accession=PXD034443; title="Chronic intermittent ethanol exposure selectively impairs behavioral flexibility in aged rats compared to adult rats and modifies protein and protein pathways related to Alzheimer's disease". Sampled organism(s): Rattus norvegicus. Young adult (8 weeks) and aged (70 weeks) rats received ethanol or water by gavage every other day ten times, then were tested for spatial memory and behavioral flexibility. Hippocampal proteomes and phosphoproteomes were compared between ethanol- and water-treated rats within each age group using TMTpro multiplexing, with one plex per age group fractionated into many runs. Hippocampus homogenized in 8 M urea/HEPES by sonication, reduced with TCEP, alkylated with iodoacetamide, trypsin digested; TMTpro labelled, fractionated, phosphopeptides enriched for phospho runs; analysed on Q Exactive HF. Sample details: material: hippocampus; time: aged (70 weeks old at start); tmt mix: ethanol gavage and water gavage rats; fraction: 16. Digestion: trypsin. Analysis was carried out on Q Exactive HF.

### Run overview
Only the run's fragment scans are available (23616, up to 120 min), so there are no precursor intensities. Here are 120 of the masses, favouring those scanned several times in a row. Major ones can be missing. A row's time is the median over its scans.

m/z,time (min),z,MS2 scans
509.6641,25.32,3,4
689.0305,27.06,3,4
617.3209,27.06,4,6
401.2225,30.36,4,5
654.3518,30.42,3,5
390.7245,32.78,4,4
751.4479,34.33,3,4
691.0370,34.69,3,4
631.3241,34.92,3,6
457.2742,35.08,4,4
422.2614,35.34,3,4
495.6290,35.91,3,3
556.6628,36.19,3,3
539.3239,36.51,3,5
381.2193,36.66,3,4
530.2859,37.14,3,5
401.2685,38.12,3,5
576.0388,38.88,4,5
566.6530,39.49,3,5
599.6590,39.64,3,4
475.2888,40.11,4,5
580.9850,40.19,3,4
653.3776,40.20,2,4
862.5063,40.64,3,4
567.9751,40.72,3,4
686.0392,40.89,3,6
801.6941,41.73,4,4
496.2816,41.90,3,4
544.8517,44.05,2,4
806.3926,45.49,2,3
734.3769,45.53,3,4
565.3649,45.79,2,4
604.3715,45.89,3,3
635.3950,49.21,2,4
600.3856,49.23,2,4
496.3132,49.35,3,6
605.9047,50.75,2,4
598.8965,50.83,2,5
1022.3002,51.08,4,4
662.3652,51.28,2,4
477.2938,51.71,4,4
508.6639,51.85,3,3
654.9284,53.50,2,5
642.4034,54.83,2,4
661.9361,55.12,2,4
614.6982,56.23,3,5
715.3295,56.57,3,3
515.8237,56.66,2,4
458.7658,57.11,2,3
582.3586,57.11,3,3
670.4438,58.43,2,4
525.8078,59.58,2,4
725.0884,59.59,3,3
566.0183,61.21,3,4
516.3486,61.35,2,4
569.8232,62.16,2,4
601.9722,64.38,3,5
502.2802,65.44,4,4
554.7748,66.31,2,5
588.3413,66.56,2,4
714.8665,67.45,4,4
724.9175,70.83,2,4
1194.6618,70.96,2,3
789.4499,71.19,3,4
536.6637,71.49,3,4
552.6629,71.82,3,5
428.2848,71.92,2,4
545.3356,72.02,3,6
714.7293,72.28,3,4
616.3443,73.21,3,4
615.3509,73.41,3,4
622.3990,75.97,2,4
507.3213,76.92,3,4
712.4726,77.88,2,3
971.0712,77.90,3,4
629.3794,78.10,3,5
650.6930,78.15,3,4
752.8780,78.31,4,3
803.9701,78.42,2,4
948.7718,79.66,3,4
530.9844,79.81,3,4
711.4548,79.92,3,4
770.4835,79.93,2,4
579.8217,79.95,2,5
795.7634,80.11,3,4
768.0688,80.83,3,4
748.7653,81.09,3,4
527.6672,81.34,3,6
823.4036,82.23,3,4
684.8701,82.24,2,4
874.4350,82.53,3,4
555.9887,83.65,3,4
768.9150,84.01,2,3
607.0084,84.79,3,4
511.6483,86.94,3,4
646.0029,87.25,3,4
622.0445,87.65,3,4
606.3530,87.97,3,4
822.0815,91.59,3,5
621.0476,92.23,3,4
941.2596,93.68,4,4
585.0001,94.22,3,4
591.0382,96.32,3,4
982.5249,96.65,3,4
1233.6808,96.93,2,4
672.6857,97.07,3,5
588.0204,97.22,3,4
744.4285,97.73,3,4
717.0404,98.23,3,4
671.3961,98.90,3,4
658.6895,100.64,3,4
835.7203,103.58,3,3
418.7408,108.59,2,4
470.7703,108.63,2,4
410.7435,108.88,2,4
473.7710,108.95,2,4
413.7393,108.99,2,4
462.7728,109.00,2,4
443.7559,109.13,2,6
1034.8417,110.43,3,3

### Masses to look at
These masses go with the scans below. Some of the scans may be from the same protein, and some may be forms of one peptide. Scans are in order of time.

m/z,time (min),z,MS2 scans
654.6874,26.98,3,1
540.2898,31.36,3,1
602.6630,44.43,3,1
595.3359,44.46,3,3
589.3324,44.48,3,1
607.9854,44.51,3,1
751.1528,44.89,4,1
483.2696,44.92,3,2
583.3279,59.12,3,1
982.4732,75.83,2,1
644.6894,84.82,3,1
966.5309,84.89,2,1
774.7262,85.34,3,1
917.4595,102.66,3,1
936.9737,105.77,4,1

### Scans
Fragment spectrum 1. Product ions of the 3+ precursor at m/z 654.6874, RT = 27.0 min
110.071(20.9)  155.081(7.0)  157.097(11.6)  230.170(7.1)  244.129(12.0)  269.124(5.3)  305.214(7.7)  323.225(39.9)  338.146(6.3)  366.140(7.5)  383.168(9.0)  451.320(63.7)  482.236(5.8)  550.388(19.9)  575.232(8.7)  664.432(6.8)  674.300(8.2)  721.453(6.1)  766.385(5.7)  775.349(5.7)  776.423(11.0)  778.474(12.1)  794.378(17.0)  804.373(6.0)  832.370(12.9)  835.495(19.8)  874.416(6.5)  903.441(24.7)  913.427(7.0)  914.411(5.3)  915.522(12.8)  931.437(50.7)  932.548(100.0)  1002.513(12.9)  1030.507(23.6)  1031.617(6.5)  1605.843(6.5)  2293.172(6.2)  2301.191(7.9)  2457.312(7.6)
Fragment matches:
imm. H: 110.07
internal PG: 155.08
b2: 157.10
b3: 244.13
internal PGGG: 269.12
tag ion: 305.21
internal PGGGN: 383.17
y1: 451.32
internal PGGGNV: 482.24
y2: 550.39
y3: 664.43
y4: 721.45
a8: 766.39
y5: 778.47
b8: 794.38
y6: 835.50
a9: 903.44
b9-H2O: 913.43
b9-NH3: 914.41
y7-NH3: 915.52
b9: 931.44
y7: 932.55
a10: 1002.51
b10: 1030.51
y8: 1031.62
y13: 1605.84
Suggested sequence: VGSLDNAHHVPGGGNVK[TMTpro] (confidence 99%)
From: Microtubule-associated protein 2 (Map2, P15146)

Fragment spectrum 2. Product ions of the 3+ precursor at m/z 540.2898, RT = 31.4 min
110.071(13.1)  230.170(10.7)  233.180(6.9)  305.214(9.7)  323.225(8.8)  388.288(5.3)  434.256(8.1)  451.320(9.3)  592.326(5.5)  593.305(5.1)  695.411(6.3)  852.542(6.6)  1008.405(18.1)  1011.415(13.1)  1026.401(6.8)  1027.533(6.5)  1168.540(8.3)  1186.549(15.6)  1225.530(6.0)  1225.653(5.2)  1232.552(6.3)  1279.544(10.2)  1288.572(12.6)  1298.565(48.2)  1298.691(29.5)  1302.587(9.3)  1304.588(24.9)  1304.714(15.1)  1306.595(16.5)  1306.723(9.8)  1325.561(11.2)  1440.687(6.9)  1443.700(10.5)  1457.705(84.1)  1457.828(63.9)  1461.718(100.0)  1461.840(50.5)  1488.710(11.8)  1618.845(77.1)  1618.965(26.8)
Fragment matches: none
Suggested sequence: not identified

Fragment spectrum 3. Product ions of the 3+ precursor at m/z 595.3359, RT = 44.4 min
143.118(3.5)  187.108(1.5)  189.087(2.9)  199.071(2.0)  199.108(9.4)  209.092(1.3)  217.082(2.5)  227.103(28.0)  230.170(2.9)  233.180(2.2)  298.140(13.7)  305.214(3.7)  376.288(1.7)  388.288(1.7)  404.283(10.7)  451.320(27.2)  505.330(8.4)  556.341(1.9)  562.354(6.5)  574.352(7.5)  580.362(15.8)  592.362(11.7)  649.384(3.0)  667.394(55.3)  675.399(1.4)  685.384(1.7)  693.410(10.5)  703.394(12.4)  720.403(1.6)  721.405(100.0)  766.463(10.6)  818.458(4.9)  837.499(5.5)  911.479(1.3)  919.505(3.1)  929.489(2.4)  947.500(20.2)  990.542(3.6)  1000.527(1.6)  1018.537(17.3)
Fragment matches:
internal VS: 187.11
internal TS: 189.09
internal SE-H2O: 199.07
internal EP-CO: 199.11
internal EP-H2O: 209.09
internal SE: 217.08
internal EP: 227.10
internal PEA: 298.14
tag ion: 305.21
a1: 376.29
b1: 404.28
y1: 451.32
b2: 505.33
y2-H2O: 562.35
b3-H2O: 574.35
y2: 580.36
b3: 592.36
y3-H2O: 649.38
y3: 667.39
a4: 693.41
b4-H2O: 703.39
b4: 721.41
y4: 766.46
b5: 818.46
y5: 837.50
a6: 919.51
b6-H2O: 929.49
b6: 947.50
a7: 990.54
b7-H2O: 1000.53
b7: 1018.54
Suggested sequence: [TMTpro]-VTSEPEAVSEK[TMTpro] (confidence 99%)
From: Microtubule-associated protein 2 (Map2, P15146)

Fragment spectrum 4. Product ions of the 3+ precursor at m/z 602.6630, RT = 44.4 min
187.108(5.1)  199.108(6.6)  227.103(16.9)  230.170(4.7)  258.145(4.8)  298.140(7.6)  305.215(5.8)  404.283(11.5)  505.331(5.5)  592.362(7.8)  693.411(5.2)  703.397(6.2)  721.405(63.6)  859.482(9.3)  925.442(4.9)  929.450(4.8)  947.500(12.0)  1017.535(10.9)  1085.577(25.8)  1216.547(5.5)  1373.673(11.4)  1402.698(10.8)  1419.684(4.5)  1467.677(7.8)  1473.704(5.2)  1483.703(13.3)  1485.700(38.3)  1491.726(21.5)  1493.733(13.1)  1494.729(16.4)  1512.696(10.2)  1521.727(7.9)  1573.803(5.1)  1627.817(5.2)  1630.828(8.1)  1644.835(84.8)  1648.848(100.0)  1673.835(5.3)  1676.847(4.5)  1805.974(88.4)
Fragment matches: none
Suggested sequence: not identified

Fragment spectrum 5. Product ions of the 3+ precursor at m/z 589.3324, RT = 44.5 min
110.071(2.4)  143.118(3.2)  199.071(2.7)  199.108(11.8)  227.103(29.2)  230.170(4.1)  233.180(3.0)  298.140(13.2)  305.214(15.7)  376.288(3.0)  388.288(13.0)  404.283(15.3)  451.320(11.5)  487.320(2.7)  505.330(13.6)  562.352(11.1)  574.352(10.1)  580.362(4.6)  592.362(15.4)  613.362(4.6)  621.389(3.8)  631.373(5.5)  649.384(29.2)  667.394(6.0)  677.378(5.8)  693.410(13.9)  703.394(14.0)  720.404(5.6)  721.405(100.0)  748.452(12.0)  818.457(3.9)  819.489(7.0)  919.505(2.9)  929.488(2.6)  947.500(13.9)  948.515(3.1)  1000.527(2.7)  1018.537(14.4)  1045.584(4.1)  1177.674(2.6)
Relative to scan 3, this peptide measures about 18.01 Da lighter. Recurring here: scan 3's b2, b3, b4, b5, b6, b7, y1 and y2. Shifted by that mass: scan 3's y3 to 649.38, y4 to 748.45, y5 to 819.49.
Fragment matches:
internal S[Dehydrated]E: 199.07
internal EP-CO: 199.11
internal EP: 227.10
internal PEA: 298.14
tag ion: 305.21
a1: 376.29
b1: 404.28
y1: 451.32
b2-H2O: 487.32
b2: 505.33
y2-H2O: 562.35
b3-H2O: 574.35
y2: 580.36
b3: 592.36
y3-H2O: 631.37
y3: 649.38
a4: 693.41
b4-H2O: 703.39
b4: 721.41
y4: 748.45
b5: 818.46
y5: 819.49
a6: 919.51
b6-H2O: 929.49
b6: 947.50
b7-H2O: 1000.53
b7: 1018.54
y7: 1045.58
Suggested sequence: [TMTpro]-VTSEPEAVS[Dehydrated]EK[TMTpro] (confidence 85%); alternatively anything else (confidence 15%)
From: Microtubule-associated protein 2 (Map2, P15146)

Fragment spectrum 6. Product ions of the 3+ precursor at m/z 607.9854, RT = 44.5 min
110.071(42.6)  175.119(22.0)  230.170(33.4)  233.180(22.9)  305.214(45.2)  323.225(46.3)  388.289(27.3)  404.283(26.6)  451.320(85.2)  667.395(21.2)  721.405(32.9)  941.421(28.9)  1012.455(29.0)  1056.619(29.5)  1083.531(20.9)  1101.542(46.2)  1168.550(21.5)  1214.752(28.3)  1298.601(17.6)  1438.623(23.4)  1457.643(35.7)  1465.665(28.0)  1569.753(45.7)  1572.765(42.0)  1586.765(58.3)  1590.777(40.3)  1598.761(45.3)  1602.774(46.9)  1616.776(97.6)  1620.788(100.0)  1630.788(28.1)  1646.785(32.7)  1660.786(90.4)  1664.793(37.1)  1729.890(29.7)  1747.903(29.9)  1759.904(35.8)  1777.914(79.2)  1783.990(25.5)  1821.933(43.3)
Fragment matches:
tag ion: 305.21
b1: 404.28
y1: 451.32
y3: 667.40
b4: 721.41
y7-H2O: 1083.53
y7: 1101.54
prec: 1821.93
Suggested sequence: [TMTpro]-VTSEPEAVSEK[TMTpro], carrying a calcium ion in place of two protons (+37.947 Da) at an undetermined site (confidence 40%); alternatively anything else (confidence 60%)
From: Microtubule-associated protein 2 (Map2, P15146), if the peptide is right

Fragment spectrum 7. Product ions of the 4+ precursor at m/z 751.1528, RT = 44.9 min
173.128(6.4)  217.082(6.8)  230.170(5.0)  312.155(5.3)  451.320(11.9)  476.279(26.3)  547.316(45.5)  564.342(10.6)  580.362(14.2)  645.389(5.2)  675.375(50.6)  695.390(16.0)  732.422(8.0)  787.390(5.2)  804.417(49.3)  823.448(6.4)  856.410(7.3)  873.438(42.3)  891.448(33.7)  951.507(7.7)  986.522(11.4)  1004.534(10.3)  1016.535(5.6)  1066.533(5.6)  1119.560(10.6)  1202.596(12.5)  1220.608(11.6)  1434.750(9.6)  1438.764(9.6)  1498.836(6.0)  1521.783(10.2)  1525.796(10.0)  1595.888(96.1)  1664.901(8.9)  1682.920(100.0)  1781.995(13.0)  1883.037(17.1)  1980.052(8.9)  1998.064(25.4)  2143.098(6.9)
Fragment matches:
internal ES: 217.08
y1: 451.32
b2: 476.28
b3: 547.32
y2: 580.36
internal PK[TMTpro]N[Deamidated]: 645.39
b4: 675.38
y3: 695.39
internal SPK[TMTpro]N[Deamidated]: 732.42
b5-NH3: 787.39
b5: 804.42
y4: 823.45
b6-H2O: 873.44
b6: 891.45
y5: 951.51
b7-H2O: 986.52
b7: 1004.53
internal PK[TMTpro]N[Deamidated]QQD: 1016.54
y6: 1066.53
b8: 1119.56
b9-H2O: 1202.60
b9: 1220.61
y7: 1498.84
y8: 1595.89
y9-H2O: 1664.90
y9: 1682.92
y10: 1782.00
y11: 1883.04
y12-H2O: 1980.05
y12: 1998.06
Suggested sequence: [TMTpro]-GNAQESLDTVSPK[TMTpro]N[Deamidated]QQDEK[TMTpro] (confidence 98%)
From: Microtubule-associated protein 2 (Map2, P15146)

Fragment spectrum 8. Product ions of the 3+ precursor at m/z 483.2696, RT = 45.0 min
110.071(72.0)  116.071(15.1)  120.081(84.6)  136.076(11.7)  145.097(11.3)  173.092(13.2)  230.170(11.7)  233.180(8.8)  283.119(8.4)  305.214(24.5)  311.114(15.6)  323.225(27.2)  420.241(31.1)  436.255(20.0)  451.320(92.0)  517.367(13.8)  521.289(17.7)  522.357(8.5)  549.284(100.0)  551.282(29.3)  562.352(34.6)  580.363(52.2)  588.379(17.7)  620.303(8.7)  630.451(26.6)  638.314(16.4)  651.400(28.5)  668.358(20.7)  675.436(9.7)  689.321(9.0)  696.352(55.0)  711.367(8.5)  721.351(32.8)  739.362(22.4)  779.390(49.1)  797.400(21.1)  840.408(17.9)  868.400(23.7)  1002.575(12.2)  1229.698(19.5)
Fragment matches:
imm. F: 120.08
internal TA-CO: 145.10
internal TA: 173.09
tag ion: 305.21
b1: 420.24
y1: 451.32
a2: 521.29
b2: 549.28
y2-H2O: 562.35
y2: 580.36
y3: 651.40
a3: 668.36
b3: 696.35
b4-H2O: 779.39
b4: 797.40
Suggested sequence: [TMTpro]-DEFTAEK[TMTpro] (confidence 99%)
From: Microtubule-associated protein 2 (Map2, P15146)

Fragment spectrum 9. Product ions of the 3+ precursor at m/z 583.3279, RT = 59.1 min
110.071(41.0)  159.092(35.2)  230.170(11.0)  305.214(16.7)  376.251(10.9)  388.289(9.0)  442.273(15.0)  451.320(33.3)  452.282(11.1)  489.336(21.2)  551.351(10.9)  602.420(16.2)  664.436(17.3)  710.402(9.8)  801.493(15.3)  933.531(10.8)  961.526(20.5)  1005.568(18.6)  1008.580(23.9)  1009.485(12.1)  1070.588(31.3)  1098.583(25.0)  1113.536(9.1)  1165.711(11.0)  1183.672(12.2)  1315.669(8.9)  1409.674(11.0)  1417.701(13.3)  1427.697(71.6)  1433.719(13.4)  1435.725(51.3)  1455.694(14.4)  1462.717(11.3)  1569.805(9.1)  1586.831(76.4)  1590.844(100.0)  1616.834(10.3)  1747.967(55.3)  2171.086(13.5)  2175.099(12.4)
Fragment matches: none
Suggested sequence: not identified

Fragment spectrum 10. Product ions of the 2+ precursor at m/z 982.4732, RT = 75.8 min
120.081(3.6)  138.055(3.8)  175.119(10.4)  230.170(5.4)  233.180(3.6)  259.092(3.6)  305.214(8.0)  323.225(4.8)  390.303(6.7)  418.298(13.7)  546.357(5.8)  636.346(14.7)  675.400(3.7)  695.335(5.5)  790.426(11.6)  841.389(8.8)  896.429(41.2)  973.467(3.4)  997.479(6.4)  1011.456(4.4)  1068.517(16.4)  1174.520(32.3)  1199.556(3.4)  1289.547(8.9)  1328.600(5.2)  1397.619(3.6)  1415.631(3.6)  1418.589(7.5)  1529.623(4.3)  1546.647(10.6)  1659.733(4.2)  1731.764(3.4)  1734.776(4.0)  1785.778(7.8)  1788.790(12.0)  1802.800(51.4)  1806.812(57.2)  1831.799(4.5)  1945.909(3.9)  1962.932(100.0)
Fragment matches:
imm. F: 120.08
y1: 175.12
tag ion: 305.21
a1: 390.30
b1: 418.30
b2: 546.36
y5: 636.35
b3: 675.40
b4: 790.43
y7: 896.43
prec-H2O(2+): 973.47
y8: 1011.46
b6: 1068.52
y9: 1174.52
b7: 1199.56
y10: 1289.55
b8: 1328.60
b9-H2O: 1397.62
b9: 1415.63
y11: 1418.59
y12-NH3: 1529.62
y12: 1546.65
Suggested sequence: [TMTpro]-LQEDYDMESVFQR (confidence 99%)
From: Serpin family B member 9 (Serpinb9, A0A8I6A0T8)

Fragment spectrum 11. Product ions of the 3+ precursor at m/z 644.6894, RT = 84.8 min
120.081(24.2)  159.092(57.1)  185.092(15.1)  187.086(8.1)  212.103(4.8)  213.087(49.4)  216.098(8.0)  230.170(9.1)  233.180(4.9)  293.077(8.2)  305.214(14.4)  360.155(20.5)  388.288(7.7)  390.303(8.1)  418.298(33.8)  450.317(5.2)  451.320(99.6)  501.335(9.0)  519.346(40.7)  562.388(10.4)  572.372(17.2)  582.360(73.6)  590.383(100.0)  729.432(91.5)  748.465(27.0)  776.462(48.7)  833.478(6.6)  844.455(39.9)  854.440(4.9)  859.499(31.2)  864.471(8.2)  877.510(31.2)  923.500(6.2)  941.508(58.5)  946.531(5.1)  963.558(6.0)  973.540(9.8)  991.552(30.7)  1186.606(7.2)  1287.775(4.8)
Fragment matches:
imm. F: 120.08
imm. W: 159.09
internal PD-CO: 185.09
internal NP: 212.10
internal PD: 213.09
internal TN: 216.10
tag ion: 305.21
internal PDF: 360.16
a1: 390.30
b1: 418.30
y1: 451.32
b2-H2O: 501.34
b2: 519.35
a3: 562.39
b3-H2O: 572.37
y2: 582.36
b3: 590.38
y3: 729.43
a4: 748.47
b4: 776.46
y4: 844.46
b5-H2O: 859.50
b5: 877.51
y5-H2O: 923.50
y5: 941.51
a6: 963.56
b6-H2O: 973.54
b6: 991.55
b8-NH3: 1186.61
Suggested sequence: [TMTpro]-LTAWTNPDFMK[TMTpro] (confidence 99%)
From: Serpin family B member 9 (Serpinb9, A0A8I6A0T8)

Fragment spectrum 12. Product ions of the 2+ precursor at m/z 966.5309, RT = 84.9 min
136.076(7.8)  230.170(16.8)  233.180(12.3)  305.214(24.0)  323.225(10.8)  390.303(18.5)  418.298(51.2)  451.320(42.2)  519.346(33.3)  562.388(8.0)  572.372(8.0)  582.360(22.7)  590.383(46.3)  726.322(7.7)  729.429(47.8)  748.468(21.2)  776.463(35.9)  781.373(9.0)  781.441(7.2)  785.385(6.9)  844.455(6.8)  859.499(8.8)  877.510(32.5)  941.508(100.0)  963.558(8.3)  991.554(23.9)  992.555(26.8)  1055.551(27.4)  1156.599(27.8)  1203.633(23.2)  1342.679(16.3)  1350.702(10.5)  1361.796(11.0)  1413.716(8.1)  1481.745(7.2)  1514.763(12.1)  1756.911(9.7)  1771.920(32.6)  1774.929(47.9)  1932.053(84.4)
Same neutral mass as scan 11, at another charge and at about the same time. Shared peaks include that scan's b4, b5, b6, y1, y2, y3, y4 and y5.
Fragment matches:
tag ion: 305.21
a1: 390.30
b1: 418.30
y1: 451.32
b2: 519.35
a3: 562.39
b3-H2O: 572.37
y2: 582.36
b3: 590.38
y3: 729.43
a4: 748.47
b4: 776.46
y4: 844.46
b5-H2O: 859.50
b5: 877.51
y5: 941.51
a6: 963.56
b6: 991.55
b6+i: 992.56
y6: 1055.55
y7: 1156.60
b8: 1203.63
y8: 1342.68
b9: 1350.70
y9: 1413.72
b10: 1481.75
y10: 1514.76
prec: 1932.05
Suggested sequence: [TMTpro]-LTAWTNPDFMK[TMTpro] (confidence 99%)
From: Serpin family B member 9 (Serpinb9, A0A8I6A0T8)

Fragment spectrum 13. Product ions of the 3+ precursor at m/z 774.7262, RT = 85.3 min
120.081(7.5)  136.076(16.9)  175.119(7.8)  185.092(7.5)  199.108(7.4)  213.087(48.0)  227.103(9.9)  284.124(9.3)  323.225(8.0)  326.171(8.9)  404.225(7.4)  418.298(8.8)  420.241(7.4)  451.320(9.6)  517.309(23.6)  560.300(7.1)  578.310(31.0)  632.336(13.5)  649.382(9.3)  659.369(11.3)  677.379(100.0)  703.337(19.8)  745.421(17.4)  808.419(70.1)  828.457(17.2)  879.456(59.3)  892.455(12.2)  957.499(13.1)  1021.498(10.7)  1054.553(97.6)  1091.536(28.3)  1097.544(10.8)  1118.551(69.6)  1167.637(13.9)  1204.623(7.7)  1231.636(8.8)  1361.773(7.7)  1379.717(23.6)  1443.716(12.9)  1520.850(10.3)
Fragment matches:
y1: 175.12
internal PD-CO: 185.09
internal PE-CO: 199.11
internal PD: 213.09
internal PE: 227.10
internal APD: 284.12
internal PDL: 326.17
y4: 404.23
b1: 420.24
y5: 517.31
b3-H2O: 560.30
b3: 578.31
y6: 632.34
a4: 649.38
b4-H2O: 659.37
b4: 677.38
y7: 745.42
b5: 808.42
y8-CH4SO: 828.46
b6: 879.46
y8: 892.46
y9-CH4SO: 957.50
y9: 1021.50
y10-CH4SO: 1054.55
b8: 1091.54
y10: 1118.55
y11-CH4SO: 1167.64
b9: 1204.62
y11: 1231.64
y13-CH4SO: 1379.72
y13: 1443.72
Suggested sequence: [TMTpro]-N[Deamidated]GTVMAPDLPEM[Oxidation]LDLAGTR (confidence 99%)
From: Microtubule-associated protein 2 (Map2, P15146)

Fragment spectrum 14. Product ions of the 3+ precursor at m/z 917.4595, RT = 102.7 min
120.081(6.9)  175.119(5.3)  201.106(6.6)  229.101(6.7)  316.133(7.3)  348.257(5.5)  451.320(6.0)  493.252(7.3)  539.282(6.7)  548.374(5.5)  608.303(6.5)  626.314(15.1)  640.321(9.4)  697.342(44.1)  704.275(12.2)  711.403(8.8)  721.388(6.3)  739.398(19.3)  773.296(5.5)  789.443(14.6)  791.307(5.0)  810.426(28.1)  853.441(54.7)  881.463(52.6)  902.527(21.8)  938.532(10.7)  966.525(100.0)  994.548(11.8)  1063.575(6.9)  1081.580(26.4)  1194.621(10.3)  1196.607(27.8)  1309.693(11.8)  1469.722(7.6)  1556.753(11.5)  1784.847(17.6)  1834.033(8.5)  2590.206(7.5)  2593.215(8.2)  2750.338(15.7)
Fragment matches:
imm. F: 120.08
y1: 175.12
internal PM-CO: 201.11
internal PM: 229.10
internal PMS: 316.13
y4: 493.25
b2: 539.28
b3-H2O: 608.30
b3: 626.31
y5: 640.32
y6: 697.34
internal PMSC[Carbamidomethyl]LD: 704.28
a4: 711.40
b4-H2O: 721.39
b4: 739.40
b5-CH4SO: 789.44
y7: 810.43
b5: 853.44
y8: 881.46
b6-CH4SO: 902.53
a6: 938.53
b6: 966.53
y9: 994.55
b7: 1063.58
y10: 1081.58
b8: 1194.62
y11: 1196.61
y12: 1309.69
y13: 1469.72
y14: 1556.75
y16: 1784.85
Suggested sequence: [TMTpro]-SM[Oxidation]SINLPMSC[Carbamidomethyl]LDSIALGFNFGR (confidence 99%)
From: Microtubule-associated protein 2 (Map2, P15146)

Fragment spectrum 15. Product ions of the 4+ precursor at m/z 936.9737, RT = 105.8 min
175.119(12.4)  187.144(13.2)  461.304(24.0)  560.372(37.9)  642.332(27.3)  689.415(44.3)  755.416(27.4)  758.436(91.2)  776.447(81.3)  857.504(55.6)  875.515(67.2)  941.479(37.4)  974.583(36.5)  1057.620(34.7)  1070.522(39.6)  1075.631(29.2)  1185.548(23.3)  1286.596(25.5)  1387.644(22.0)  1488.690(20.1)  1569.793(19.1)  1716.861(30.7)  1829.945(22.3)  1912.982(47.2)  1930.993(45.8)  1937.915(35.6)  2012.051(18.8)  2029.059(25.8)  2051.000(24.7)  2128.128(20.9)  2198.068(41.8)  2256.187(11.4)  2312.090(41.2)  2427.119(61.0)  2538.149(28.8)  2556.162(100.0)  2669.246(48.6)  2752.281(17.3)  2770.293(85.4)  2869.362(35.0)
Fragment matches:
y1: 175.12
b2: 461.30
b3: 560.37
y6: 642.33
b4: 689.42
y7: 755.42
b5-H2O: 758.44
b5: 776.45
b6-H2O: 857.50
b6: 875.52
y9: 941.48
b7: 974.58
b8-H2O: 1057.62
y10: 1070.52
b8: 1075.63
y11: 1185.55
y12: 1286.60
y13: 1387.64
y14: 1488.69
b12: 1569.79
b13: 1716.86
b14: 1829.95
b15-H2O: 1912.98
b15: 1930.99
b16-H2O: 2012.05
Suggested sequence: [TMTpro]-GVVESVVTIEDDFITVVQTTTDEGELGSHSVR and a sodium ion in place of a proton (+21.982 Da), position not fixed by the fragments (confidence 90%)
From: Microtubule-associated protein 2 (Map2, P15146)

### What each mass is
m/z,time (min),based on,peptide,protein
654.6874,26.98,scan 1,VGSLDNAHHVPGGGNVK[TMTpro],Map2
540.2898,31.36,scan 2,unknown,-
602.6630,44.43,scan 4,unknown,-
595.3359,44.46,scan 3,[TMTpro]-VTSEPEAVSEK[TMTpro],Map2
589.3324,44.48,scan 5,[TMTpro]-VTSEPEAVS[Dehydrated]EK[TMTpro],Map2
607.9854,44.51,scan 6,"[TMTpro]-VTSEPEAVSEK[TMTpro] plus a calcium ion in place of two protons (+37.947 Da), site not determined (only a guess)","Map2, if the peptide is right"
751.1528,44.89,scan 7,[TMTpro]-GNAQESLDTVSPK[TMTpro]N[Deamidated]QQDEK[TMTpro],Map2
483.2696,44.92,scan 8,[TMTpro]-DEFTAEK[TMTpro],Map2
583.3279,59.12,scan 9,unknown,-
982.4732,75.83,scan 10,[TMTpro]-LQEDYDMESVFQR,Serpinb9
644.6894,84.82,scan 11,[TMTpro]-LTAWTNPDFMK[TMTpro],Serpinb9
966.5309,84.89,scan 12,[TMTpro]-LTAWTNPDFMK[TMTpro],Serpinb9
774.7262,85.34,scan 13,[TMTpro]-N[Deamidated]GTVMAPDLPEM[Oxidation]LDLAGTR,Map2
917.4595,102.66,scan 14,[TMTpro]-SM[Oxidation]SINLPMSC[Carbamidomethyl]LDSIALGFNFGR,Map2
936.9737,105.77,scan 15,"[TMTpro]-GVVESVVTIEDDFITVVQTTTDEGELGSHSVR and a sodium ion in place of a proton (+21.982 Da), position not fixed by the fragments",Map2

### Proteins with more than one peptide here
- Scans 1, 3, 5, 7, 8, 13, 14 and 15: 7 peptides of Microtubule-associated protein 2 (Map2, P15146). These scans cover residues 520-530, 600-618, 702-723, 802-820, 930-936, 1286-1317 and 1774-1790 of its 1861 residues. Scan 6 may belong here too.
- Scans 10, 11 and 12: 2 peptides of Serpin family B member 9 (Serpinb9, A0A8I6A0T8). These scans cover residues 273-283 and 296-308 of its 396 residues.